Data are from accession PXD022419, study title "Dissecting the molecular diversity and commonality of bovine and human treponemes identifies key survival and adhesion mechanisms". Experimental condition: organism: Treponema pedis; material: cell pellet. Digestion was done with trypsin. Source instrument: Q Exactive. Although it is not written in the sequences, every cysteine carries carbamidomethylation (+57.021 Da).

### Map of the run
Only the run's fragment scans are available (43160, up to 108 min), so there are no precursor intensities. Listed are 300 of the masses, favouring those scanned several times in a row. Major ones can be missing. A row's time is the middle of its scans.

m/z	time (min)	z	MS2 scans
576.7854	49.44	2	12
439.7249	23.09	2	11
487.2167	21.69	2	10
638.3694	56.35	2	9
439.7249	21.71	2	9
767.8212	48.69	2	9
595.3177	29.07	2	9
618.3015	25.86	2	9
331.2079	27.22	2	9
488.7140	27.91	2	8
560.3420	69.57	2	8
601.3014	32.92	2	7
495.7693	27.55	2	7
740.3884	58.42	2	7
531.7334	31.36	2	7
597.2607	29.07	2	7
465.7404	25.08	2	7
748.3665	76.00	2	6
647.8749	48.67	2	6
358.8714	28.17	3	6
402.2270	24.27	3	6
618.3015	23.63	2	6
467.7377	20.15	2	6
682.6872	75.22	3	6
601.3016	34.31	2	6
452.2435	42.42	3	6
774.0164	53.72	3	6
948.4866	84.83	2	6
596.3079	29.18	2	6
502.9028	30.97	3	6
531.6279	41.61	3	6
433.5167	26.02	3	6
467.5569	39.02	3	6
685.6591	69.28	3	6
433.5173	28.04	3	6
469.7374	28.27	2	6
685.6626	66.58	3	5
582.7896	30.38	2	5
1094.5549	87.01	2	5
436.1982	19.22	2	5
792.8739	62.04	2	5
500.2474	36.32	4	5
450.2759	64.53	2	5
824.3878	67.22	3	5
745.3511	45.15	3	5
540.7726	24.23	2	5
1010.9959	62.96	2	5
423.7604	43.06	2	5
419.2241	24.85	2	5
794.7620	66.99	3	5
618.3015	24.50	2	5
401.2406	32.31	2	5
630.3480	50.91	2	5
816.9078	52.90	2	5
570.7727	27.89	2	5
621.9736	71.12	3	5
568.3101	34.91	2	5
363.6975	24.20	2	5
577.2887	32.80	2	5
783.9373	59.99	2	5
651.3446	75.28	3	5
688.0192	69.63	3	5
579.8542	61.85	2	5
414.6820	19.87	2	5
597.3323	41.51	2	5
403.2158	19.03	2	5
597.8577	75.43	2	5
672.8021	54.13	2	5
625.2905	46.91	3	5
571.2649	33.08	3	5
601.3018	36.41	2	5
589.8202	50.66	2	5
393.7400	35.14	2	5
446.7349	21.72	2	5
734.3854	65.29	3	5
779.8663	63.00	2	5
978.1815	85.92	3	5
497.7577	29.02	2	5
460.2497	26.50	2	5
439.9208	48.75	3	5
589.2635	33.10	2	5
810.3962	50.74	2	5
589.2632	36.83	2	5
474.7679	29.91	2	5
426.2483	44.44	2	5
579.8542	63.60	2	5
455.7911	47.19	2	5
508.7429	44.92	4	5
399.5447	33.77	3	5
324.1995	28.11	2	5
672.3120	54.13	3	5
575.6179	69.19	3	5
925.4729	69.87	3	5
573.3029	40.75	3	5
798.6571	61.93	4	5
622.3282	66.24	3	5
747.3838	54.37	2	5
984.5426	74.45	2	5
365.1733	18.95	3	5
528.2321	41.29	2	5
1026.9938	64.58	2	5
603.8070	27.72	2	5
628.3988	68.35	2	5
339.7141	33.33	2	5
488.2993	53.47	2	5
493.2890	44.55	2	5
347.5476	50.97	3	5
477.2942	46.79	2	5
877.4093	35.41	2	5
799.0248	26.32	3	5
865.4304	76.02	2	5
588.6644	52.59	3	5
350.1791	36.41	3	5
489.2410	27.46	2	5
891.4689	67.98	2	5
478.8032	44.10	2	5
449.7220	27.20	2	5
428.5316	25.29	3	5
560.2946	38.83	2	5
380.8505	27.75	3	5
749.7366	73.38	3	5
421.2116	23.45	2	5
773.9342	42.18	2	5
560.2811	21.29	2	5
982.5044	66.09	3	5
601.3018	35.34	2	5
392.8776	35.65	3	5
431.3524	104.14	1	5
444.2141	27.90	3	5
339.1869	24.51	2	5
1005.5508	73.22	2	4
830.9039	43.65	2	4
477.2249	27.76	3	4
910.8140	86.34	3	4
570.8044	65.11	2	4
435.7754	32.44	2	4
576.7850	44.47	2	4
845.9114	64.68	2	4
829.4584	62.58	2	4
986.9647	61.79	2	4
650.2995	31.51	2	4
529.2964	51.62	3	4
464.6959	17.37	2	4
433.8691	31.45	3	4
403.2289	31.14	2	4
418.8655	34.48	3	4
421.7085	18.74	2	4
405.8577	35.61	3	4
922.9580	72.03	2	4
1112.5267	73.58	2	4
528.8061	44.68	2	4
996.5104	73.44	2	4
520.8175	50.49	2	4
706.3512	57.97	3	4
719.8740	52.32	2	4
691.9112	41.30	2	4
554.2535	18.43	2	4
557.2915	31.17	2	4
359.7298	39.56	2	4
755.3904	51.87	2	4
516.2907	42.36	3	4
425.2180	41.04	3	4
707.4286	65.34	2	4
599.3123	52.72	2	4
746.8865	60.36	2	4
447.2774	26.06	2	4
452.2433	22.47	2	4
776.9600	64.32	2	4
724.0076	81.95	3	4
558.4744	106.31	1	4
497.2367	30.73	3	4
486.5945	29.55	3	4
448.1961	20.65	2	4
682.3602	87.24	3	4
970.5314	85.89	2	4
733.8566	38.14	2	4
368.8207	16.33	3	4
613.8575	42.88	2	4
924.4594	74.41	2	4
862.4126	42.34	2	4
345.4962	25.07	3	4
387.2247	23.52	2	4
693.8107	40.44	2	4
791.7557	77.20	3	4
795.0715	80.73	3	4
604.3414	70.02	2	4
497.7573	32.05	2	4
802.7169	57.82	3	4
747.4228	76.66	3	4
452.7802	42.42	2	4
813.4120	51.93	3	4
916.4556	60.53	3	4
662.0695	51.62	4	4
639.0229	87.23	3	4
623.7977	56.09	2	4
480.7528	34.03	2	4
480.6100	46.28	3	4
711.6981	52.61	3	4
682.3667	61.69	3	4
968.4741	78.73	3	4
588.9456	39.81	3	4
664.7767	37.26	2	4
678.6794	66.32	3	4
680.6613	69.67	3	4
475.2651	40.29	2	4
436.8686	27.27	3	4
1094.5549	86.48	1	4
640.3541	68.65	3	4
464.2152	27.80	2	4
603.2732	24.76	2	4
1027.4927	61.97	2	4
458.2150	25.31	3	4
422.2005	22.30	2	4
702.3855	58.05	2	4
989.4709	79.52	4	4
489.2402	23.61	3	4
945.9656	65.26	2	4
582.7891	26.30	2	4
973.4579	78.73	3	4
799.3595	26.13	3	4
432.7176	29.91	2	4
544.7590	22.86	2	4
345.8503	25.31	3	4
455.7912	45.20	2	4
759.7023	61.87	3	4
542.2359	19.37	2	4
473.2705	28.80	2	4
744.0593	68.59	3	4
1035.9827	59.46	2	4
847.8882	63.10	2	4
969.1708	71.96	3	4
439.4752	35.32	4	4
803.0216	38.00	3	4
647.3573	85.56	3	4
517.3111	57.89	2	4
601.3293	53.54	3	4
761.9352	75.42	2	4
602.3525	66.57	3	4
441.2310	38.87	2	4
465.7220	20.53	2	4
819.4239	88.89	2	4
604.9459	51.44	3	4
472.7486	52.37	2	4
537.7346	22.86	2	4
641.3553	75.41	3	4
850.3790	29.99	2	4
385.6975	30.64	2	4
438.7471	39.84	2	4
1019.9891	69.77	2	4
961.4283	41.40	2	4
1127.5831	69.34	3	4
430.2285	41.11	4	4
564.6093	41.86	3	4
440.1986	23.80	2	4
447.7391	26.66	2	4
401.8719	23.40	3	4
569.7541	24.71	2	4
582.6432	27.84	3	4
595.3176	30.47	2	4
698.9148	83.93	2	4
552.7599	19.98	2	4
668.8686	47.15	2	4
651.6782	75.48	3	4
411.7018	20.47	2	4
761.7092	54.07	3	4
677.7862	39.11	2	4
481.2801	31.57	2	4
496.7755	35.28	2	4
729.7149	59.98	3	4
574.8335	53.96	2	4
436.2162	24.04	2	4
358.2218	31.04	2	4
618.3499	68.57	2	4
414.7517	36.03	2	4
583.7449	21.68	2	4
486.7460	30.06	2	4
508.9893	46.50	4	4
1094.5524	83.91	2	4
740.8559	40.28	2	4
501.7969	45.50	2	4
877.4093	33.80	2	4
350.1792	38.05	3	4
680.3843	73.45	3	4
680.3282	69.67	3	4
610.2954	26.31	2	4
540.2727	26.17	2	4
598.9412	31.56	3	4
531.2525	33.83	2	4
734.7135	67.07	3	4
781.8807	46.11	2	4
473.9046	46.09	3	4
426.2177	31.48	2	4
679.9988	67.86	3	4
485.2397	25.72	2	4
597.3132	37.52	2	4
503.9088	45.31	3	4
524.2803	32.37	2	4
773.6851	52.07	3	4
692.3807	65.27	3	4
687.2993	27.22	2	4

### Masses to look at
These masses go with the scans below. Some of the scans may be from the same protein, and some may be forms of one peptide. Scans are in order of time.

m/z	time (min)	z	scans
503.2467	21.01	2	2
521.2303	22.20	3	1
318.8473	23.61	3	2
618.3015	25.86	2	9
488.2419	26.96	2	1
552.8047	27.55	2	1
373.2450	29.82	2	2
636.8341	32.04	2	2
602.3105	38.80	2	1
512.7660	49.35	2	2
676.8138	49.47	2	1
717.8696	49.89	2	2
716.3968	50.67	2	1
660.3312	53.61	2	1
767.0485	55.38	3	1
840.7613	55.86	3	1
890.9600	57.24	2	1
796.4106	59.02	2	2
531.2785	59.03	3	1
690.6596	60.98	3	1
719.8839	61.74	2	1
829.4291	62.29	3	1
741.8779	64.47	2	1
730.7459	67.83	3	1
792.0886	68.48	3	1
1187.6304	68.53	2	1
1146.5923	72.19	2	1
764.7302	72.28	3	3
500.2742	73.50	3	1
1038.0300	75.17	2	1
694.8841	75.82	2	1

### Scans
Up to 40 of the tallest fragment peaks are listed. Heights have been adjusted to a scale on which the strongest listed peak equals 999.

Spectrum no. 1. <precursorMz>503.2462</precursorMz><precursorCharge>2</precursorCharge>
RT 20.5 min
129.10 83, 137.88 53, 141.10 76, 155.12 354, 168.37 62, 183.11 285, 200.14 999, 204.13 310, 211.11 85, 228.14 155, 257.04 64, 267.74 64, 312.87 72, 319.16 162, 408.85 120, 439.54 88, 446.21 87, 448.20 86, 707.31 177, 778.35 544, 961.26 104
Proposed sequence: NLASATEDGK
ID confidence: 99%
Alternatives: none
From: Methyl-accepting chemotaxis protein (TPE_1979, S6A117, Treponema pedis)
Annotated peaks: 204.13 (y2 +GK); 319.16 (y3 +D); 448.20 (y4 +E); 707.31 (y7 +SAT); 778.35 (y8 +A); 228.14 (b2 +NL); 129.10 (y1-H2O); 211.11 (b2-NH3); 200.14 (a2)

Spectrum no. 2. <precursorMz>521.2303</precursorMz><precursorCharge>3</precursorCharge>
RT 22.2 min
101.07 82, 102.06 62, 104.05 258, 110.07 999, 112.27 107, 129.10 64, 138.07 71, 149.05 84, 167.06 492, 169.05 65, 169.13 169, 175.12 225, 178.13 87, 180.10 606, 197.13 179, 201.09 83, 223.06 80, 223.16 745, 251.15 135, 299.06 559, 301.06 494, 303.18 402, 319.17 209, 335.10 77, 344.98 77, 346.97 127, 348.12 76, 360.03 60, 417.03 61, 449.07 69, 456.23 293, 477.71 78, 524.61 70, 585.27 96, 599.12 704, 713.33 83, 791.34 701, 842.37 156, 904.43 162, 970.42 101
Proposed sequence: LMEAM[Oxidation]QEQEHGSR
ID confidence: 65%
Alternatives: LM[Oxidation]EAMQEQEHGSR 30%
Positional isomers that this scan does not fully resolve.
From: Methyl-accepting chemotaxis protein (TPE_1979, S6A117, Treponema pedis)
Annotated peaks (top candidate): 175.12 (y1 +R); 319.17 (y3 +GS); 456.23 (y4 +H); 585.27 (y5 +E); 713.33 (y6 +Q); 842.37 (y7 +E); 970.42 (y8 +Q); 348.12 (int(EAM[Oxidation])); 101.07 (Imm-Q); 102.06 (Imm-E); 104.05 (Imm-M); 110.07 (Imm-H)

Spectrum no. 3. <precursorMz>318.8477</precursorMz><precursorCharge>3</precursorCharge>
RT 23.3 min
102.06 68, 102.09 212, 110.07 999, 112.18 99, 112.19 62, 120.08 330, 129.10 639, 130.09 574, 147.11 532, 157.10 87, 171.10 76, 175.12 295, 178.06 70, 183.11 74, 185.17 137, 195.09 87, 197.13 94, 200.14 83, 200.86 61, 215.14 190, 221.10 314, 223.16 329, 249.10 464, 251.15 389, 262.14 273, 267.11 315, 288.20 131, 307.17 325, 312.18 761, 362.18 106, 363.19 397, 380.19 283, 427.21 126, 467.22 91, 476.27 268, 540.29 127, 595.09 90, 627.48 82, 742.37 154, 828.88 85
Proposed sequence: VIEHLTDK
ID confidence: 99%
Alternatives: none
From: Methyl-accepting chemotaxis protein (TPE_1979, S6A117, Treponema pedis)
Annotated peaks: 147.11 (y1 +K); 262.14 (y2 +D); 363.19 (y3 +T); 476.27 (y4 +L); 307.17 (y5++ +H); 742.37 (y6 +E); 129.10 (y1-H2O); 130.09 (y1-NH3); 185.17 (a2); 362.18 (int(IEH-H2O)); 380.19 (int(IEH)); 102.06 (Imm-E); 110.07 (Imm-H)

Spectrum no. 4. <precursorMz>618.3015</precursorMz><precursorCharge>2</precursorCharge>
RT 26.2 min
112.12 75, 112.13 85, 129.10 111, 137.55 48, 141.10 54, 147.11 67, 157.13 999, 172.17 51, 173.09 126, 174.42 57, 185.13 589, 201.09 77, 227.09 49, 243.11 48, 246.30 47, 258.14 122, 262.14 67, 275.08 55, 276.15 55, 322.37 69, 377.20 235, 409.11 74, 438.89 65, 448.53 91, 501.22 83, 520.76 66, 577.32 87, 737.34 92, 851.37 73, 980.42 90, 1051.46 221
Proposed sequence: ALAENCSLTEK
ID confidence: 99%
Alternatives: none
From: ATPase AAA (TPE_0958, S6A898, Treponema pedis)
Annotated peaks: 147.11 (y1 +K); 276.15 (y2 +E); 377.20 (y3 +T); 577.32 (y5 +SL); 737.34 (y6 +C); 980.42 (y8 +EN); 1051.46 (y9 +A); 185.13 (b2 +AL); 129.10 (y1-H2O); 258.14 (y2-H2O); 157.13 (a2); 173.09 (int(AE-CO)); 201.09 (int(AE)); 275.08 (int(NC))

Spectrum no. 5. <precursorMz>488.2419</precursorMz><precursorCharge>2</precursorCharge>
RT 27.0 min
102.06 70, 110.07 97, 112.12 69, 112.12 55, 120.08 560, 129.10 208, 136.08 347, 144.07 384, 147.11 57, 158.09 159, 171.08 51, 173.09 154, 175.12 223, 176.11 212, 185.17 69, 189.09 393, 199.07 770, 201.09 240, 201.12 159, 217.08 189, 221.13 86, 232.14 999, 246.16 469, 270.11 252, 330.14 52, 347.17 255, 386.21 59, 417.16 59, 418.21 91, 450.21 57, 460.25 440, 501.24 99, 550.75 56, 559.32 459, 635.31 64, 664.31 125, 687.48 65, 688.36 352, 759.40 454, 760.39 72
Proposed sequence: DTAEVIDGR
ID confidence: 99%
Alternatives: none
From: Methyl-accepting chemotaxis protein (TPE_1979, S6A117, Treponema pedis)
Annotated peaks: 175.12 (y1 +R); 232.14 (y2 +G); 347.17 (y3 +D); 460.25 (y4 +I); 559.32 (y5 +V); 688.36 (y6 +E); 759.40 (y7 +A); 217.08 (b2 +DT); 417.16 (b4 +AE); 158.09 (y1-NH3); 330.14 (y3-NH3); 199.07 (b2-H2O); 270.11 (b3-H2O); 189.09 (a2); 173.09 (int(TA)); 201.09 (int(AE)); 102.06 (Imm-E)

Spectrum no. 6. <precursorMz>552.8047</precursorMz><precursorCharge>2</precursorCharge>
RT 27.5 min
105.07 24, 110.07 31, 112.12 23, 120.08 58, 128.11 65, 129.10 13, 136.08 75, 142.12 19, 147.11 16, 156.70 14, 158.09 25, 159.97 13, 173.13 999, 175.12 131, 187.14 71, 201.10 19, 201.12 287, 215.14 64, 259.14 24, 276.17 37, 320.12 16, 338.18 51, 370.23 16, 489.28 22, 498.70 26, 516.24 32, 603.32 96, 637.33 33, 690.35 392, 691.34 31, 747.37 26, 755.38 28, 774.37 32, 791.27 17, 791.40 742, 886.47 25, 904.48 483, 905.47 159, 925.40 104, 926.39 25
Proposed sequence: SIITSNNVTR
ID confidence: 99%
Alternatives: none
From: Methyl-accepting chemotaxis protein (TPE_1979, S6A117, Treponema pedis)
Annotated peaks: 175.12 (y1 +R); 276.17 (y2 +T); 489.28 (y4 +NV); 603.32 (y5 +N); 690.35 (y6 +S); 791.40 (y7 +T); 904.48 (y8 +I); 201.12 (b2 +SI); 158.09 (y1-NH3); 259.14 (y2-NH3); 774.37 (y7-NH3); 886.47 (y8-H2O); 173.13 (a2); 187.14 (int(IT-CO)); 215.14 (int(IT))

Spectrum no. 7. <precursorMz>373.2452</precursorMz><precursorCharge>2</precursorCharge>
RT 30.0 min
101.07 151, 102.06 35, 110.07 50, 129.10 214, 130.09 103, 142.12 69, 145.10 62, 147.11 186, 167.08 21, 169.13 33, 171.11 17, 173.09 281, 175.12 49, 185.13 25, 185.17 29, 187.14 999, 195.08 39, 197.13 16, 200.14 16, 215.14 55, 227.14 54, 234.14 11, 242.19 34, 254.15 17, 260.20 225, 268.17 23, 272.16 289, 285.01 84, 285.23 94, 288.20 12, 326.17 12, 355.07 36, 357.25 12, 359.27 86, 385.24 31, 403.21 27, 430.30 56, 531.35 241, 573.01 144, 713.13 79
Proposed sequence: TITAVLK
ID confidence: 95%
Alternatives: none
From: Methyl-accepting chemotaxis protein (TPE_1979, S6A117, Treponema pedis)
Annotated peaks: 147.11 (y1 +K); 260.20 (y2 +L); 359.27 (y3 +V); 430.30 (y4 +A); 531.35 (y5 +T); 215.14 (b2 +TI); 129.10 (y1-H2O); 130.09 (y1-NH3); 242.19 (y2-H2O); 197.13 (b2-H2O); 187.14 (a2); 145.10 (int(TA-CO)); 171.11 (int(AV)); 173.09 (int(TA)); 254.15 (int(TAV-H2O)); 272.16 (int(TAV)); 385.24 (int(ITAV))

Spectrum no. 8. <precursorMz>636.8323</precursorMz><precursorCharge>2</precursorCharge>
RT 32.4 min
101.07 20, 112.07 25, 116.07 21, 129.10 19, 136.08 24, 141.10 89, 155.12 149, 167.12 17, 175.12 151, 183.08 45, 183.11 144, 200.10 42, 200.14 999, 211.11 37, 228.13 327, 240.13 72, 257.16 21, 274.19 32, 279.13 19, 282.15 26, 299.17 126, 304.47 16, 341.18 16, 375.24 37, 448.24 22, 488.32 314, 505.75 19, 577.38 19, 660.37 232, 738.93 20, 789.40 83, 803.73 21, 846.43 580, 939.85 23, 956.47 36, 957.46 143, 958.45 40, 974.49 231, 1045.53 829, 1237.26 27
Proposed sequence: NIAQGEGDLTVR
ID confidence: 99%
Alternatives: none
From: Methyl-accepting chemotaxis protein (TPE_1979, S6A117, Treponema pedis)
Annotated peaks: 175.12 (y1 +R); 274.19 (y2 +V); 375.24 (y3 +T); 488.32 (y4 +L); 660.37 (y6 +GD); 789.40 (y7 +E); 846.43 (y8 +G); 974.49 (y9 +Q); 1045.53 (y10 +A); 228.13 (b2 +NI); 299.17 (b3 +A); 257.16 (y2-NH3); 956.47 (y9-H2O); 957.46 (y9-NH3); 211.11 (b2-NH3); 282.15 (b3-NH3); 200.14 (a2); 200.10 (int(AQ)); 101.07 (Imm-Q)

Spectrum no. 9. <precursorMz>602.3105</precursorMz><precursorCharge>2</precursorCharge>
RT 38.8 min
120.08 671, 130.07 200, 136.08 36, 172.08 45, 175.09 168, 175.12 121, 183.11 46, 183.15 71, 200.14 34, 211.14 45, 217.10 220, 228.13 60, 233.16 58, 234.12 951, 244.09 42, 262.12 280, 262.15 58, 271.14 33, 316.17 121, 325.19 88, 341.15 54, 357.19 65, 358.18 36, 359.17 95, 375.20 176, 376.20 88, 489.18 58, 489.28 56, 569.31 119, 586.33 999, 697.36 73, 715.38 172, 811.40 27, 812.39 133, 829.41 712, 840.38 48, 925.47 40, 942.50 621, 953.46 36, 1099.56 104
Proposed sequence: NFLNEPINSR
ID confidence: 99%
Alternatives: none
From: Methyl-accepting chemotaxis protein (TPE_1979, S6A117, Treponema pedis)
Annotated peaks: 175.12 (y1 +R); 262.15 (y2 +S); 376.20 (y3 +N); 489.28 (y4 +I); 586.33 (y5 +P); 715.38 (y6 +E); 829.41 (y7 +N); 942.50 (y8 +L); 262.12 (b2 +NF); 375.20 (b3 +L); 359.17 (y3-NH3); 569.31 (y5-NH3); 697.36 (y6-H2O); 812.39 (y7-NH3); 925.47 (y8-NH3); 357.19 (b3-H2O); 358.18 (b3-NH3); 811.40 (b7-NH3); 234.12 (a2); 183.15 (int(PI-CO)); 200.14 (int(LN-CO)); 211.14 (int(PI)); 228.13 (int(LN)); 244.09 (int(NE)); 325.19 (int(PIN)); 341.15 (int(NEP)); 120.08 (Imm-F)

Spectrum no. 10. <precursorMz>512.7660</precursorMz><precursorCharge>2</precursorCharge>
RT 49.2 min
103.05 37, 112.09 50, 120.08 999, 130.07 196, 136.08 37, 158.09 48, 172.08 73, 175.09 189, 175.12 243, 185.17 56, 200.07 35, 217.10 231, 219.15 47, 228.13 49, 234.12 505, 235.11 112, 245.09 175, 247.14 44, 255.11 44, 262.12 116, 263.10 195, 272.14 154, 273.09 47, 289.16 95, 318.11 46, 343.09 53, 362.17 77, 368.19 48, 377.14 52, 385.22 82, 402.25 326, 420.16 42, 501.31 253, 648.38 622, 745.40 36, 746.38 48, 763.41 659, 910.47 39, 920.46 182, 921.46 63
Proposed sequence: NFDFVLNR
ID confidence: 99%
Alternatives: none
From: Methyl-accepting chemotaxis protein (TPE_1979, S6A117, Treponema pedis)
Annotated peaks: 175.12 (y1 +R); 289.16 (y2 +N); 402.25 (y3 +L); 501.31 (y4 +V); 648.38 (y5 +F); 763.41 (y6 +D); 910.47 (y7 +F); 262.12 (b2 +NF); 377.14 (b3 +D); 158.09 (y1-NH3); 272.14 (y2-NH3); 385.22 (y3-NH3); 745.40 (y6-H2O); 746.38 (y6-NH3); 245.09 (b2-NH3); 234.12 (a2); 219.15 (int(FV-CO)); 228.13 (int(LN)); 235.11 (int(FD-CO)); 247.14 (int(FV)); 263.10 (int(FD)); 362.17 (int(DFV)); 112.09 (Imm-R-NH3); 120.08 (Imm-F)

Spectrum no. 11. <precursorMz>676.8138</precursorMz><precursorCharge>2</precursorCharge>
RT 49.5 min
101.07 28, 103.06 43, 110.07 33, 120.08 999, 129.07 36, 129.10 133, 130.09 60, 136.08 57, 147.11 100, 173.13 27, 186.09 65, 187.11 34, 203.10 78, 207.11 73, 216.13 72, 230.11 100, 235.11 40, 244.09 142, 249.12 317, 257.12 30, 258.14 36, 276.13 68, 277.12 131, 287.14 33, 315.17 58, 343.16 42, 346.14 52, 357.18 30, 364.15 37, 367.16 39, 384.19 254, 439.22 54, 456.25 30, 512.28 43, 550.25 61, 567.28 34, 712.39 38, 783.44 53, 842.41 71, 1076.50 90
Proposed sequence: FESFFQQYEK
ID confidence: 99%
Alternatives: none
From: ATPase AAA (TPE_0958, S6A898, Treponema pedis)
Annotated peaks: 147.11 (y1 +K); 439.22 (y3 +YE); 567.28 (y4 +Q); 842.41 (y6 +FQ); 1076.50 (y8 +SF); 277.12 (b2 +FE); 364.15 (b3 +S); 129.10 (y1-H2O); 130.09 (y1-NH3); 258.14 (y2-H2O); 550.25 (y4-NH3); 346.14 (b3-H2O); 249.12 (a2); 207.11 (int(SF-CO)); 235.11 (int(SF)); 257.12 (int(QQ)); 276.13 (int(FQ)); 101.07 (Imm-Q); 120.08 (Imm-F); 136.08 (Imm-Y)

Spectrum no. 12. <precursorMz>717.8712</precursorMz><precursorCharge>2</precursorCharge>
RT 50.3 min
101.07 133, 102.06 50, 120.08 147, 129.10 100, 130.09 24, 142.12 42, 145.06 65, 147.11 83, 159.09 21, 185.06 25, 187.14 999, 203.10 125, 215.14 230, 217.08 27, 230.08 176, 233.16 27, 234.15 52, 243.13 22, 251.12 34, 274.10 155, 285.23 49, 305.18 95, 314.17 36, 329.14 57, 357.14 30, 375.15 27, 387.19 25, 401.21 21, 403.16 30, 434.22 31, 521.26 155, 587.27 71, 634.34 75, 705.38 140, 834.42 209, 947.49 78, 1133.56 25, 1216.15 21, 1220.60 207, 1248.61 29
Proposed sequence: TLSGEIEALSEASK
ID confidence: 99%
Alternatives: none
From: Methyl-accepting chemotaxis protein (TPE_1979, S6A117, Treponema pedis)
Annotated peaks: 147.11 (y1 +K); 234.15 (y2 +S); 305.18 (y3 +A); 434.22 (y4 +E); 521.26 (y5 +S); 634.34 (y6 +L); 705.38 (y7 +A); 834.42 (y8 +E); 947.49 (y9 +I); 1133.56 (y11 +GE); 1220.60 (y12 +S); 215.14 (b2 +TL); 129.10 (y1-H2O); 130.09 (y1-NH3); 187.14 (a2); 145.06 (int(SG)); 217.08 (int(SE)); 243.13 (int(EI)); 274.10 (int(SGE)); 314.17 (int(IEA)); 375.15 (int(SEAS)); 387.19 (int(LSGE)); 401.21 (int(EALS)); 102.06 (Imm-E)

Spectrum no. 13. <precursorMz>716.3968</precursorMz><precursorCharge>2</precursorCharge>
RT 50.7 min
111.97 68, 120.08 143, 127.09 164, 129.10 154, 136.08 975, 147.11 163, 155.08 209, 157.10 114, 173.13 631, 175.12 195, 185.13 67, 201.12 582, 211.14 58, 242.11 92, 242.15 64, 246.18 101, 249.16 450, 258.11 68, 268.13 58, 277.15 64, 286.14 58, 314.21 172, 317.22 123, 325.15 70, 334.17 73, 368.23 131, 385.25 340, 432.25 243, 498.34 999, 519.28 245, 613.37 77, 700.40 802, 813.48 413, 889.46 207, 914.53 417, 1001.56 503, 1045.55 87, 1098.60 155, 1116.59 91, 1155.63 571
Proposed sequence: LYGPSTISDIPIR
ID confidence: 99%
Alternatives: none
From: ATPase AAA (TPE_0958, S6A898, Treponema pedis)
Annotated peaks: 175.12 (y1 +R); 385.25 (y3 +PI); 498.34 (y4 +I); 613.37 (y5 +D); 700.40 (y6 +S); 813.48 (y7 +I); 914.53 (y8 +T); 1001.56 (y9 +S); 1098.60 (y10 +P); 1155.63 (y11 +G); 277.15 (b2 +LY); 334.17 (b3 +G); 368.23 (y3-NH3); 249.16 (a2); 127.09 (int(GP-CO)); 155.08 (int(GP)); 173.13 (int(IS-CO)); 201.12 (int(IS)); 211.14 (int(IP)); 242.11 (int(GPS)); 268.13 (int(PST-H2O)); 286.14 (int(PST)); 136.08 (Imm-Y)

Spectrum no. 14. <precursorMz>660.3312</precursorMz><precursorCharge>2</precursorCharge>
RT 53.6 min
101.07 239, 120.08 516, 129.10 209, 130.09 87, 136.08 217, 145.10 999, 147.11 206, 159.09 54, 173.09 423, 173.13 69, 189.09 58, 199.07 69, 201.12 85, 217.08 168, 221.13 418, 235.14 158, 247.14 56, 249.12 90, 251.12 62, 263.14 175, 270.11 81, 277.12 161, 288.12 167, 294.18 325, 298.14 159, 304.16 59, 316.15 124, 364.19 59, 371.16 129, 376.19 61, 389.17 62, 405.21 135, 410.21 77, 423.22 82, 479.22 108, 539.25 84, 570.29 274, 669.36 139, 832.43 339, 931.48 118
Proposed sequence: TADTVYVFEFK
ID confidence: 99%
Alternatives: none
From: ATPase AAA (TPE_0958, S6A898, Treponema pedis)
Annotated peaks: 147.11 (y1 +K); 294.18 (y2 +F); 423.22 (y3 +E); 570.29 (y4 +F); 669.36 (y5 +V); 832.43 (y6 +Y); 173.09 (b2 +TA); 288.12 (b3 +D); 389.17 (b4 +T); 129.10 (y1-H2O); 130.09 (y1-NH3); 405.21 (y3-H2O); 270.11 (b3-H2O); 371.16 (b4-H2O); 145.10 (a2); 173.13 (int(TV-CO)); 189.09 (int(DT-CO)); 199.07 (int(DT-H2O)); 201.12 (int(TV)); 217.08 (int(DT)); 235.14 (int(VY-CO)); 247.14 (int(VF)); 249.12 (int(FE-CO)); 263.14 (int(VY)); 277.12 (int(FE)); 298.14 (int(DTV-H2O)); 316.15 (int(DTV)); 364.19 (int(TVY)); 376.19 (int(VFE)); 410.21 (int(YVF)); 479.22 (int(DTVY)); 539.25 (int(YVFE)); 120.08 (Imm-F); 136.08 (Imm-Y)

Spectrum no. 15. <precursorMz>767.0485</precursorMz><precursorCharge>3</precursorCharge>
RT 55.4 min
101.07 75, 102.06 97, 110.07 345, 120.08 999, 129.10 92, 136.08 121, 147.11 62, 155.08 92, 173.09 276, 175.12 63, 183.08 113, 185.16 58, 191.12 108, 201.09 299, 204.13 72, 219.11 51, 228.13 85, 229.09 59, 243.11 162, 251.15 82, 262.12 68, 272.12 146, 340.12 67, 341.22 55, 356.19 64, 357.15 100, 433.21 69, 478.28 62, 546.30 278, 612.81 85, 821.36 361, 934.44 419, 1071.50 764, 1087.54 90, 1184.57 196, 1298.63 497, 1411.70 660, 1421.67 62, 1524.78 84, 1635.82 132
Proposed sequence: EAAFNNQIINLHLCDLSGNR
ID confidence: 99%
Alternatives: none
From: Methyl-accepting chemotaxis protein (TPE_1979, S6A117, Treponema pedis)
Annotated peaks: 175.12 (y1 +R); 433.21 (y4 +SGN); 546.30 (y5 +L); 821.36 (y7 +CD); 934.44 (y8 +L); 1071.50 (y9 +H); 1298.63 (y11 +NL); 1411.70 (y12 +I); 1524.78 (y13 +I); 201.09 (b2 +EA); 272.12 (b3 +A); 1635.82 (y14-NH3); 183.08 (b2-H2O); 102.06 (a1); 173.09 (a2); 191.12 (int(AF-CO)); 219.11 (int(AF)); 228.13 (int(IN)); 229.09 (int(NN)); 243.11 (int(NQ)); 251.15 (int(LH)); 262.12 (int(FN)); 341.22 (int(IIN)); 356.19 (int(NQI)); 357.15 (int(NNQ)); 478.28 (int(INLH)); 101.07 (Imm-Q); 110.07 (Imm-H); 120.08 (Imm-F)

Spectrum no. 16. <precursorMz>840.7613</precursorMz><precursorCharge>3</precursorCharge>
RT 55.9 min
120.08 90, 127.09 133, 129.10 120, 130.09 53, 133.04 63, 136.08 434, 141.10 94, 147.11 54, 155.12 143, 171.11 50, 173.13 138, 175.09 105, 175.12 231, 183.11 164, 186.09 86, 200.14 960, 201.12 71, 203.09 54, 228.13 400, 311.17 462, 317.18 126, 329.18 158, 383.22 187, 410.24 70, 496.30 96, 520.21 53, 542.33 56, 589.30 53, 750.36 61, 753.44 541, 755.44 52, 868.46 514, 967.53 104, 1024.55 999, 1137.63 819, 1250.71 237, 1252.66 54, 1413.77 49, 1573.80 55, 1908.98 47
Proposed sequence: NITVGQNGYCYILGVDGTVIAHR
ID confidence: 99%
Alternatives: none
From: Methyl-accepting chemotaxis protein (TPE_1979, S6A117, Treponema pedis)
Annotated peaks: 175.12 (y1 +R); 383.22 (y3 +AH); 496.30 (y4 +I); 753.44 (y7 +GTV); 868.46 (y8 +D); 967.53 (y9 +V); 1024.55 (y10 +G); 1137.63 (y11 +L); 1250.71 (y12 +I); 1413.77 (y13 +Y); 1573.80 (y14 +C); 228.13 (b2 +NI); 329.18 (b3 +T); 311.17 (b3-H2O); 410.24 (b4-H2O); 200.14 (a2); 171.11 (int(LG)); 173.13 (int(TV-CO)); 183.11 (int(TV-H2O)); 186.09 (int(GQ)); 201.12 (int(TV)); 133.04 (Imm-C(cam)); 136.08 (Imm-Y)

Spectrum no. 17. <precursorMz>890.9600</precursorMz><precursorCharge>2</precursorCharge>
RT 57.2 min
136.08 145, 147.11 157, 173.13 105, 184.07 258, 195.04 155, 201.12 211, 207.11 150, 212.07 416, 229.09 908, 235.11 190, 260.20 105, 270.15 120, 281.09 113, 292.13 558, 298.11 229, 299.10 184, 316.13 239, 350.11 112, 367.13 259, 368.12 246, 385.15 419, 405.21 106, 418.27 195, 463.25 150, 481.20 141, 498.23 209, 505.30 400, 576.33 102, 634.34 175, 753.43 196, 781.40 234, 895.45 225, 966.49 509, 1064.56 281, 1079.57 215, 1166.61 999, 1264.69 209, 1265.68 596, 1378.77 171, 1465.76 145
Proposed sequence: NNSSLVSLANFESSALK
ID confidence: 99%
Alternatives: none
From: Methyl-accepting chemotaxis protein (TPE_1979, S6A117, Treponema pedis)
Annotated peaks: 147.11 (y1 +K); 260.20 (y2 +L); 418.27 (y4 +SA); 505.30 (y5 +S); 634.34 (y6 +E); 781.40 (y7 +F); 895.45 (y8 +N); 966.49 (y9 +A); 1079.57 (y10 +L); 1166.61 (y11 +S); 1265.68 (y12 +V); 1378.77 (y13 +L); 229.09 (b2 +NN); 316.13 (b3 +S); 212.07 (b2-NH3); 298.11 (b3-H2O); 299.10 (b3-NH3); 385.15 (b4-H2O); 498.23 (b5-H2O); 173.13 (int(SL-CO)); 201.12 (int(SL))
Probable second peptide in the scan: AYGLISLGSTTAALSGATK/2 at m/z 891.49, with 235.11 (b2); 292.13 (b3); 405.21 (b4); 463.25 (y5); 576.33 (y6); 1064.56 (y12)

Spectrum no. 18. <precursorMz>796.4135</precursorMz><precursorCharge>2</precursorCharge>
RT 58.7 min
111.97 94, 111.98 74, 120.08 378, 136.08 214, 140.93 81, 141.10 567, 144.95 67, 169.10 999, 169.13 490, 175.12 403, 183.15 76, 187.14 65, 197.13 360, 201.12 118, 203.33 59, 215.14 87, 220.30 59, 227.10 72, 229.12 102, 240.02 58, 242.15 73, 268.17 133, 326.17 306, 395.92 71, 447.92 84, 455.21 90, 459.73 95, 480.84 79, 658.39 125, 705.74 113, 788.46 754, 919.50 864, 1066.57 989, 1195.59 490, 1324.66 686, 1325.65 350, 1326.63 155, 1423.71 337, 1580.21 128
Proposed sequence: APVEEFMGTIQTLR
ID confidence: 99%
Alternatives: none
From: Methyl-accepting chemotaxis protein (TPE_1979, S6A117, Treponema pedis)
Annotated peaks: 175.12 (y1 +R); 788.46 (y7); 919.50 (y8 +M); 1066.57 (y9 +F); 1195.59 (y10 +E); 1324.66 (y11 +E); 1423.71 (y12 +V); 169.10 (b2 +AP); 268.17 (b3 +V); 141.10 (a2); 169.13 (int(PV-CO)); 187.14 (int(TI-CO)); 197.13 (int(PV)); 201.12 (int(VE-CO)); 215.14 (int(TI)); 229.12 (int(VE)); 242.15 (int(IQ)); 326.17 (int(PVE)); 455.21 (int(PVEE)); 120.08 (Imm-F)

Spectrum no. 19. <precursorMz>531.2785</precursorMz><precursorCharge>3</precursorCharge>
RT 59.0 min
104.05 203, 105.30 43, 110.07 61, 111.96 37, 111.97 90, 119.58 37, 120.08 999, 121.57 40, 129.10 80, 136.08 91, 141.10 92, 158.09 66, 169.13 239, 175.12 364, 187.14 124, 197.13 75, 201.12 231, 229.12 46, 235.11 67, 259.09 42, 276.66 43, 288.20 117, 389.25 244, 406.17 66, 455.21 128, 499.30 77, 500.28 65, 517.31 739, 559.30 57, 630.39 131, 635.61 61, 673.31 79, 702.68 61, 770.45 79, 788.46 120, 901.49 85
Proposed sequence: APVEEFMGTIQTLR
ID confidence: 99%
Alternatives: none
From: Methyl-accepting chemotaxis protein (TPE_1979, S6A117, Treponema pedis)
Annotated peaks: 175.12 (y1 +R); 288.20 (y2 +L); 389.25 (y3 +T); 517.31 (y4 +Q); 630.39 (y5 +I); 788.46 (y7 +GT); 158.09 (y1-NH3); 499.30 (y4-H2O); 500.28 (y4-NH3); 770.45 (y7-H2O); 901.49 (y8-H2O); 141.10 (a2); 169.13 (int(PV-CO)); 197.13 (int(PV)); 201.12 (int(VE-CO)); 229.12 (int(VE)); 259.09 (int(EE)); 455.21 (int(PVEE)); 104.05 (Imm-M); 120.08 (Imm-F)

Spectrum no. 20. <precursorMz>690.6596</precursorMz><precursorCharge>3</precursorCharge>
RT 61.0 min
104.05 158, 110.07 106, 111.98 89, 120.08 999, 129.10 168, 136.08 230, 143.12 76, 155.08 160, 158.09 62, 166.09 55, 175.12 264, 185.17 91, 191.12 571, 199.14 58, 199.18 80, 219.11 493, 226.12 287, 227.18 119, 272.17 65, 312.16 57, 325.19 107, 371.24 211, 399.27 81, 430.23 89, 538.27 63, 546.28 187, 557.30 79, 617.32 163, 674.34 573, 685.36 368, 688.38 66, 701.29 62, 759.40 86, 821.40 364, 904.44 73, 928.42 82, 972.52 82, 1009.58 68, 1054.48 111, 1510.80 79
Proposed sequence: unknown

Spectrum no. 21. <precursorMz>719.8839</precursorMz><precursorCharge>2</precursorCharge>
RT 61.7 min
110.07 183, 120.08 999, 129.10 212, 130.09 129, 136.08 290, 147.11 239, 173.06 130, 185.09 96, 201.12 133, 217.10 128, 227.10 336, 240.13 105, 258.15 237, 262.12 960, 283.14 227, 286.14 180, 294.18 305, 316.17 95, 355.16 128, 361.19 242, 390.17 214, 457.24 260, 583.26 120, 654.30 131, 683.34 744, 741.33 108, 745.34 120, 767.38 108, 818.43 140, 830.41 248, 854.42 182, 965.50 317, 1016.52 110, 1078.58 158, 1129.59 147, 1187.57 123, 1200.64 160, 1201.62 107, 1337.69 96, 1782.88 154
Proposed sequence: FNVIFDLSEQVK
ID confidence: 90%
Alternatives: none
From: Methyl-accepting chemotaxis protein (TPE_1979, S6A117, Treponema pedis)
Annotated peaks: 147.11 (y1 +K); 818.43 (y7); 965.50 (y8 +F); 1078.58 (y9 +I); 262.12 (b2 +FN); 361.19 (b3 +V); 129.10 (y1-H2O); 130.09 (y1-NH3); 457.24 (b4-NH3); 120.08 (Imm-F)
Probable second peptide in the scan: DGISPANYHALSVFPEYFK/3 at m/z 719.02, with 173.06 (b2); 286.14 (b3); 294.18 (y2); 683.34 (y5); 830.41 (y6); 1016.52 (y8); 1129.59 (y9); 1200.64 (y10); 1337.69 (y11); 1782.88 (y15)

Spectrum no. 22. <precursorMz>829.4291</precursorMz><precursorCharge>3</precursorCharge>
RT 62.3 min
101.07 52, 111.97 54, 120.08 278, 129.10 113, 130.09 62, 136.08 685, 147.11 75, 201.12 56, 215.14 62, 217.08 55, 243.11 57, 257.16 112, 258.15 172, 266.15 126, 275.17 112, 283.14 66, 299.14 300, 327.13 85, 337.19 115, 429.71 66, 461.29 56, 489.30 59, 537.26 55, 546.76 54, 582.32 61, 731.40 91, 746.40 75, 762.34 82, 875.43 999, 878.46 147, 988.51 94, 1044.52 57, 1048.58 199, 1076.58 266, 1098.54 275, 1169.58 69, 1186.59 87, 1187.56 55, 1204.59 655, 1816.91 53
Proposed sequence: LPLHGNNEITDLAGYFNQTIQK
ID confidence: 99%
Alternatives: none
From: Methyl-accepting chemotaxis protein (TPE_1979, S6A117, Treponema pedis)
Annotated peaks: 147.11 (y1 +K); 275.17 (y2 +Q); 489.30 (y4 +TI); 731.40 (y6 +NQ); 878.46 (y7 +F); 1098.54 (y9 +GY); 1169.58 (y10 +A); 461.29 (b4); 746.40 (b7 +GNN); 875.43 (b8 +E); 988.51 (b9 +I); 1204.59 (b11 +TD); 129.10 (y1-H2O); 130.09 (y1-NH3); 257.16 (y2-H2O); 258.15 (y2-NH3); 429.71 (b8-NH3++); 1186.59 (b11-H2O); 1187.56 (b11-NH3); 215.14 (int(IT)); 217.08 (int(TD)); 243.11 (int(NQ)); 101.07 (Imm-Q); 120.08 (Imm-F); 136.08 (Imm-Y)

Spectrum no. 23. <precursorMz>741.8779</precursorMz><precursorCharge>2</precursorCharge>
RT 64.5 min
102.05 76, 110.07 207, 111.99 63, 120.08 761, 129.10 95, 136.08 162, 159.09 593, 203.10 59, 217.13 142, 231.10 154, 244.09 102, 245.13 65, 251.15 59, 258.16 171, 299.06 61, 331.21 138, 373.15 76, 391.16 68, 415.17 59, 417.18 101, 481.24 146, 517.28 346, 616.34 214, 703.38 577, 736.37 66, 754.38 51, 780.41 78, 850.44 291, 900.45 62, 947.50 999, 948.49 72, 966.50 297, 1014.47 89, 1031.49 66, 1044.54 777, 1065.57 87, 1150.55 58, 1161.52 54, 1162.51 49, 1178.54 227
Proposed sequence: TEWVWSLVNGYK via the M+1 peak
ID confidence: 90%
Alternatives: none
From: ATPase AAA (TPE_0958, S6A898, Treponema pedis)
Annotated peaks: 481.24 (y4); 780.41 (y7 +SLV); 966.50 (y8 +W); 1065.57 (y9 +V); 231.10 (b2 +TE); 417.18 (b3 +W); 129.10 (y1-H2O); 948.49 (y8-H2O); 203.10 (a2); 102.05 (Imm-E); 136.08 (Imm-Y); 159.09 (Imm-W)

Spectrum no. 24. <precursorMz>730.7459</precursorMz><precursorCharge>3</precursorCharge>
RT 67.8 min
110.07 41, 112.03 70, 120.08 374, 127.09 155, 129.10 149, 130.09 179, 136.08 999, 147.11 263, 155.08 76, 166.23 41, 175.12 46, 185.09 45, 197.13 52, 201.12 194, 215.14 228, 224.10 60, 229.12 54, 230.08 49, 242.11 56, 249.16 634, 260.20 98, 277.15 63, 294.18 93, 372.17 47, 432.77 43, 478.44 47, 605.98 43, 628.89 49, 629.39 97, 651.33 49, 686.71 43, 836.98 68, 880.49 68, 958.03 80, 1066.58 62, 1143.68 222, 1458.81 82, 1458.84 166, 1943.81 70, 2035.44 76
Compared with scan 13, the neutral mass is about 758.44 Da heavier. Shared peaks include that scan's b2. Shifted by that mass: scan 13's y3 to 1143.68 (y9 here), y6 to 1458.84 (y12 here).
Proposed sequence: LYGPSTISDIPIRFEQLLK
ID confidence: 90%
Alternatives: none
From: ATPase AAA (TPE_0958, S6A898, Treponema pedis)
Annotated peaks: 147.11 (y1 +K); 260.20 (y2 +L); 1143.68 (y9); 628.89 (y10++ +I); 1458.84 (y12 +SD); 836.98 (y14++ +TI); 880.49 (y15++ +S); 277.15 (b2 +LY); 129.10 (y1-H2O); 130.09 (y1-NH3); 249.16 (a2); 127.09 (int(GP-CO)); 155.08 (int(GP)); 185.09 (int(PS)); 197.13 (int(TI-H2O)); 201.12 (int(IS)); 215.14 (int(TI)); 224.10 (int(GPS-H2O)); 229.12 (int(DI)); 242.11 (int(GPS)); 120.08 (Imm-F); 136.08 (Imm-Y)

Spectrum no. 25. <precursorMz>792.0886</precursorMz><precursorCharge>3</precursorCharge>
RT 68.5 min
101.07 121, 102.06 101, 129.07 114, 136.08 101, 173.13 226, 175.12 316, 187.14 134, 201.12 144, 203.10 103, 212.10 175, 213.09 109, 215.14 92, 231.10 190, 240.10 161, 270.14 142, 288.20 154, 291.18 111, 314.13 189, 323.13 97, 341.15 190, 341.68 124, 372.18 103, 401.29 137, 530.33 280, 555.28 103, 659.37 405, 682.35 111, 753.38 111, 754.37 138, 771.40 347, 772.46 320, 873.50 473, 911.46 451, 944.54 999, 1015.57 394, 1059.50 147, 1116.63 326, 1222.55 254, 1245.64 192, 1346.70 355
Proposed sequence: QQTLTQAASVTETAATIEQ[Deamidated]IIR
ID confidence: 99%
Alternatives: none
From: Methyl-accepting chemotaxis protein (TPE_1979, S6A117, Treponema pedis)
Annotated peaks: 175.12 (y1 +R); 288.20 (y2 +I); 401.29 (y3 +I); 530.33 (y4 +Q[Deamidated]); 659.37 (y5 +E); 772.46 (y6 +I); 873.50 (y7 +T); 944.54 (y8 +A); 1015.57 (y9 +A); 1116.63 (y10 +T); 771.40 (b7); 240.10 (b2-NH3); 341.15 (b3-NH3); 555.28 (b5-NH3); 682.35 (b6-H2O); 753.38 (b7-H2O); 754.37 (b7-NH3); 911.46 (b9-H2O); 101.07 (a1); 173.13 (int(VT-CO)); 187.14 (int(TL-CO)); 201.12 (int(VT)); 203.10 (int(TE-CO)); 213.09 (int(TE-H2O)); 215.14 (int(TL)); 231.10 (int(TE)); 372.18 (int(IEQ[Deamidated])); 102.06 (Imm-E)

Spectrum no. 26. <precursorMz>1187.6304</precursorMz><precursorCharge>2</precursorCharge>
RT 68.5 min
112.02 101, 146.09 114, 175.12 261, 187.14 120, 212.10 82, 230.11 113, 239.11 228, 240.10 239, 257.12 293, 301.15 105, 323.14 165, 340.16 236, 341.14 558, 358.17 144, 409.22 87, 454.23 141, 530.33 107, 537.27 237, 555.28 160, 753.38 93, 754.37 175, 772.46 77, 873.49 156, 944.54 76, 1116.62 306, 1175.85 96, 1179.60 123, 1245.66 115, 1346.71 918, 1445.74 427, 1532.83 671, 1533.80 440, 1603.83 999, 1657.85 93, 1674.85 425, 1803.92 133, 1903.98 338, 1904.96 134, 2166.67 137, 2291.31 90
The same neutral mass as scan 25, in a different charge state and at about the same time. The peaks in common include that scan's y1, y4, y6, y7, y8 and y10.
Proposed sequence: QQTLTQAASVTETAATIEQ[Deamidated]IIR
ID confidence: 95%
Alternatives: none
From: Methyl-accepting chemotaxis protein (TPE_1979, S6A117, Treponema pedis)
Annotated peaks: 175.12 (y1 +R); 530.33 (y4 +Q[Deamidated]II); 772.46 (y6 +IE); 873.49 (y7 +T); 944.54 (y8 +A); 1116.62 (y10 +TA); 1245.66 (y11 +E); 1346.71 (y12 +T); 1532.83 (y14 +SV); 1603.83 (y15 +A); 1674.85 (y16 +A); 1903.98 (y18 +TQ); 257.12 (b2 +QQ); 358.17 (b3 +T); 1657.85 (y16-NH3); 239.11 (b2-H2O); 240.10 (b2-NH3); 340.16 (b3-H2O); 341.14 (b3-NH3); 454.23 (b4-NH3); 555.28 (b5-NH3); 753.38 (b7-H2O); 754.37 (b7-NH3); 212.10 (int(QT-H2O)); 230.11 (int(QT)); 301.15 (int(TQA))

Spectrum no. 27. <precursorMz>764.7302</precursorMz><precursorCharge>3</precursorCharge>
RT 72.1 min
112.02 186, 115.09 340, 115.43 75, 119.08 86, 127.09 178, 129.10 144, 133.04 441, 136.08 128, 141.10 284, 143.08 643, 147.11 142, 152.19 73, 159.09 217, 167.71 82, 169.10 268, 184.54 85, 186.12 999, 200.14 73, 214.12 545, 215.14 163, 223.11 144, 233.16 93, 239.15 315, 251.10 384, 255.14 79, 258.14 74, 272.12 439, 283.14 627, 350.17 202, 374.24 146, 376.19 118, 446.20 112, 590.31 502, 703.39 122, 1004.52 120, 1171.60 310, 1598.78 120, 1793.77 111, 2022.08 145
Proposed sequence: NVSYVLLATCPANWLSENIK
ID confidence: 90%
Alternatives: none
From: Methyl-accepting chemotaxis protein (TPE_1979, S6A117, Treponema pedis)
Annotated peaks: 147.11 (y1 +K); 374.24 (y3 +NI); 590.31 (y5 +SE); 703.39 (y6 +L); 1171.60 (y10); 214.12 (b2 +NV); 129.10 (y1-H2O); 1598.78 (y14-H2O); 283.14 (b3-H2O); 446.20 (b4-H2O); 186.12 (a2); 141.10 (int(PA-CO)); 169.10 (int(PA)); 223.11 (int(SY-CO)); 251.10 (int(SY)); 350.17 (int(VSY)); 133.04 (Imm-C(cam)); 136.08 (Imm-Y); 159.09 (Imm-W)

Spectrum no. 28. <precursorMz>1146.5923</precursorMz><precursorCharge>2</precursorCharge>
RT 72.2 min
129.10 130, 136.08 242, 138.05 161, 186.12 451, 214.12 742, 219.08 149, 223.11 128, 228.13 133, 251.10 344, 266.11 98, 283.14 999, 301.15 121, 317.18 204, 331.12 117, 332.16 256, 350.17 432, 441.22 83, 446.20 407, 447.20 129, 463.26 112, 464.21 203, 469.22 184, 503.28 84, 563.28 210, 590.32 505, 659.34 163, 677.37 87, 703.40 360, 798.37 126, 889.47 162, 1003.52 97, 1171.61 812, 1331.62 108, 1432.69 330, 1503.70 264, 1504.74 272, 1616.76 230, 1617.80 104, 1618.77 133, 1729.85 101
Same neutral mass as scan 27, in a different charge state and at about the same time. Shared peaks include scan 27's b2, y5, y6 and y10.
Proposed sequence: NVSYVLLATCPANWLSENIK
ID confidence: 99%
Alternatives: none
From: Methyl-accepting chemotaxis protein (TPE_1979, S6A117, Treponema pedis)
Annotated peaks: 503.28 (y4); 590.32 (y5 +S); 703.40 (y6 +L); 889.47 (y7 +W); 1003.52 (y8 +N); 1171.61 (y10 +PA); 1331.62 (y11 +C); 1432.69 (y12 +T); 1503.70 (y13 +A); 214.12 (b2 +NV); 301.15 (b3 +S); 464.21 (b4 +Y); 563.28 (b5 +V); 129.10 (y1-H2O); 283.14 (b3-H2O); 446.20 (b4-H2O); 447.20 (b4-NH3); 659.34 (b6-NH3); 186.12 (a2); 223.11 (int(SY-CO)); 228.13 (int(NI)); 251.10 (int(SY)); 331.12 (int(SEN)); 332.16 (int(VSY-H2O)); 350.17 (int(VSY)); 463.26 (int(SYVL)); 469.22 (int(PANW)); 136.08 (Imm-Y)

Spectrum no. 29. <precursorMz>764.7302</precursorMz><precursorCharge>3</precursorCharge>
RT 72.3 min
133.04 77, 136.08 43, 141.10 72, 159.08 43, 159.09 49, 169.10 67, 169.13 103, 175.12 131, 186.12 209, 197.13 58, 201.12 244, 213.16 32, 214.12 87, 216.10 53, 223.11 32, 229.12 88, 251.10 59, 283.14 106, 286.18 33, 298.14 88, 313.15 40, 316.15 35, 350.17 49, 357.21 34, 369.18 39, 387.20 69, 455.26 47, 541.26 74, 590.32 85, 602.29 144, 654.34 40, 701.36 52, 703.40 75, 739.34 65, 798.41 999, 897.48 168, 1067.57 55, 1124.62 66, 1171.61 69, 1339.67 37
The same precursor as scan 27 and at about the same time. Recurring here: that scan's b2, y5, y6 and y10.
Proposed sequence: NVSYVLLATCPANWLSENIK
ID confidence: 60%
Alternatives: none
From: Methyl-accepting chemotaxis protein (TPE_1979, S6A117, Treponema pedis), if the peptide is right
Annotated peaks: 590.32 (y5); 703.40 (y6 +L); 1171.61 (y10); 214.12 (b2 +NV); 357.21 (y3-NH3); 283.14 (b3-H2O); 186.12 (a2); 133.04 (Imm-C(cam)); 136.08 (Imm-Y); 159.09 (Imm-W)

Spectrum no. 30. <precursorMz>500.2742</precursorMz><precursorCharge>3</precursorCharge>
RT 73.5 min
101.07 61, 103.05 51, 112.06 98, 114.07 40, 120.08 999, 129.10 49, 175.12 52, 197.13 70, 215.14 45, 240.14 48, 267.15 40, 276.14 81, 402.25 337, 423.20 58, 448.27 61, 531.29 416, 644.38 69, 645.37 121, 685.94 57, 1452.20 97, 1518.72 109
Proposed sequence: ITAFFQFLEGVAR
ID confidence: 90%
Alternatives: none
From: Methyl-accepting chemotaxis protein (TPE_1979, S6A117, Treponema pedis)
Annotated peaks: 175.12 (y1 +R); 402.25 (y4 +GVA); 531.29 (y5 +E); 644.38 (y6 +L); 215.14 (b2 +IT); 197.13 (b2-H2O); 276.14 (int(FQ)); 423.20 (int(FFQ)); 101.07 (Imm-Q); 120.08 (Imm-F)

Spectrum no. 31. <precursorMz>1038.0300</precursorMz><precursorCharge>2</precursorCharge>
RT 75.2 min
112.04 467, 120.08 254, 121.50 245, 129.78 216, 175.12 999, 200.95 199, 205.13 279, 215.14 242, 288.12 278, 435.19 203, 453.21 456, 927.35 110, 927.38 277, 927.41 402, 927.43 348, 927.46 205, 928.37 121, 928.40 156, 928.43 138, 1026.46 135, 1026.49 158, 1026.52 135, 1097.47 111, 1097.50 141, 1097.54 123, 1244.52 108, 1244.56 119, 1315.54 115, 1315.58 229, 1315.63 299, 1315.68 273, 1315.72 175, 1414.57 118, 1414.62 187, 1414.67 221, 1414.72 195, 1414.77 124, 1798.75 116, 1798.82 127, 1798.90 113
Proposed sequence: LTGEFIVAFAVPVYDYDR
ID confidence: 90%
Alternatives: none
From: Methyl-accepting chemotaxis protein (TPE_1979, S6A117, Treponema pedis)
Annotated peaks: 175.12 (y1 +R); 453.21 (y3 +YD); 927.43 (y7); 1026.49 (y8 +V); 1097.54 (y9 +A); 1315.63 (y11 +AF); 1414.72 (y12 +V); 215.14 (b2 +LT); 288.12 (int(TGE)); 120.08 (Imm-F)

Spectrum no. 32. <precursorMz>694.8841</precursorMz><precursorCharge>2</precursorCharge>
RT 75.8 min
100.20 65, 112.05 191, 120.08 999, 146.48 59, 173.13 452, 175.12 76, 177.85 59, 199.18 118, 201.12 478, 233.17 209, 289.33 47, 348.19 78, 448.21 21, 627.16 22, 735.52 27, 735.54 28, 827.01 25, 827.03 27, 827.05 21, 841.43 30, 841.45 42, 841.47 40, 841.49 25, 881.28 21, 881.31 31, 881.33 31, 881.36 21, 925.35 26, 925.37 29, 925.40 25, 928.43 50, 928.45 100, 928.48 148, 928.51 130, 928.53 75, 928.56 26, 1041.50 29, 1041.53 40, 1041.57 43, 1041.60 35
Proposed sequence: SLFLSTLAAYFR
ID confidence: 90%
Alternatives: none
From: ATPase AAA (TPE_0958, S6A898, Treponema pedis)
Annotated peaks: 175.12 (y1 +R); 841.45 (y7); 928.48 (y8 +S); 1041.57 (y9 +L); 201.12 (b2 +SL); 348.19 (b3 +F); 173.13 (a2); 120.08 (Imm-F)

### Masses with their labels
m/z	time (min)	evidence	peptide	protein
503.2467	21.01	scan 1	NLASATEDGK	Methyl-accepting chemotaxis protein (S6A117)
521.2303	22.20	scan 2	LMEAM[Oxidation]QEQEHGSR (site uncertain)	Methyl-accepting chemotaxis protein (S6A117)
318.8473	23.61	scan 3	VIEHLTDK	Methyl-accepting chemotaxis protein (S6A117)
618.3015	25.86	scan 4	ALAENCSLTEK	ATPase AAA (S6A898)
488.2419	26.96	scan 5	DTAEVIDGR	Methyl-accepting chemotaxis protein (S6A117)
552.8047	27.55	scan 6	SIITSNNVTR	Methyl-accepting chemotaxis protein (S6A117)
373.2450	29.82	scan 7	TITAVLK	Methyl-accepting chemotaxis protein (S6A117)
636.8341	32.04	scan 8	NIAQGEGDLTVR	Methyl-accepting chemotaxis protein (S6A117)
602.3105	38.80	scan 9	NFLNEPINSR	Methyl-accepting chemotaxis protein (S6A117)
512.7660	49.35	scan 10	NFDFVLNR	Methyl-accepting chemotaxis protein (S6A117)
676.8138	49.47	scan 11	FESFFQQYEK	ATPase AAA (S6A898)
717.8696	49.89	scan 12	TLSGEIEALSEASK	Methyl-accepting chemotaxis protein (S6A117)
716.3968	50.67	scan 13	LYGPSTISDIPIR	ATPase AAA (S6A898)
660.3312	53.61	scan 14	TADTVYVFEFK	ATPase AAA (S6A898)
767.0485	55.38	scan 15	EAAFNNQIINLHLCDLSGNR	Methyl-accepting chemotaxis protein (S6A117)
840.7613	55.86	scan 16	NITVGQNGYCYILGVDGTVIAHR	Methyl-accepting chemotaxis protein (S6A117)
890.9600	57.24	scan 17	NNSSLVSLANFESSALK	Methyl-accepting chemotaxis protein (S6A117)
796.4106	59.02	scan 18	APVEEFMGTIQTLR	Methyl-accepting chemotaxis protein (S6A117)
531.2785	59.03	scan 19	APVEEFMGTIQTLR	Methyl-accepting chemotaxis protein (S6A117)
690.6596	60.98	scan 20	unassigned	-
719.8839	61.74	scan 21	FNVIFDLSEQVK	Methyl-accepting chemotaxis protein (S6A117)
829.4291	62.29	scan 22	LPLHGNNEITDLAGYFNQTIQK	Methyl-accepting chemotaxis protein (S6A117)
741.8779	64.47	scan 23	TEWVWSLVNGYK via the M+1 peak	ATPase AAA (S6A898)
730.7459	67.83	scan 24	LYGPSTISDIPIRFEQLLK	ATPase AAA (S6A898)
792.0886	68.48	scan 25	QQTLTQAASVTETAATIEQ[Deamidated]IIR	Methyl-accepting chemotaxis protein (S6A117)
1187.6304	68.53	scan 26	QQTLTQAASVTETAATIEQ[Deamidated]IIR	Methyl-accepting chemotaxis protein (S6A117)
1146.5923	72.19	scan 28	NVSYVLLATCPANWLSENIK	Methyl-accepting chemotaxis protein (S6A117)
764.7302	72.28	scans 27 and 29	NVSYVLLATCPANWLSENIK	Methyl-accepting chemotaxis protein (S6A117)
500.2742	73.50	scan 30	ITAFFQFLEGVAR	Methyl-accepting chemotaxis protein (S6A117)
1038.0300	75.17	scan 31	LTGEFIVAFAVPVYDYDR	Methyl-accepting chemotaxis protein (S6A117)
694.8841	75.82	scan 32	SLFLSTLAAYFR	ATPase AAA (S6A898)

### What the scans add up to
- Scans 1, 2, 3, 5, 6, 7, 8, 9, 10, 12, 15, 16, 17, 18, 19, 21, 22, 25, 26, 27, 28, 30 and 31: 20 peptides of Methyl-accepting chemotaxis protein (TPE_1979, S6A117, Treponema pedis). These scans cover residues 42-49, 52-73, 94-113, 137-215, 224-240, 274-287, 325-358, 403-424, 470-479, 481-490, 554-574, 580-591 and 597-609 of its 697 residues. Scan 29 may belong here too.
- Scans 4, 11, 13, 14, 23, 24 and 32: 7 peptides of ATPase AAA (TPE_0958, S6A898, Treponema pedis). These scans cover residues 34-45, 58-69, 119-147, 253-263 and 478-488 of its 547 residues.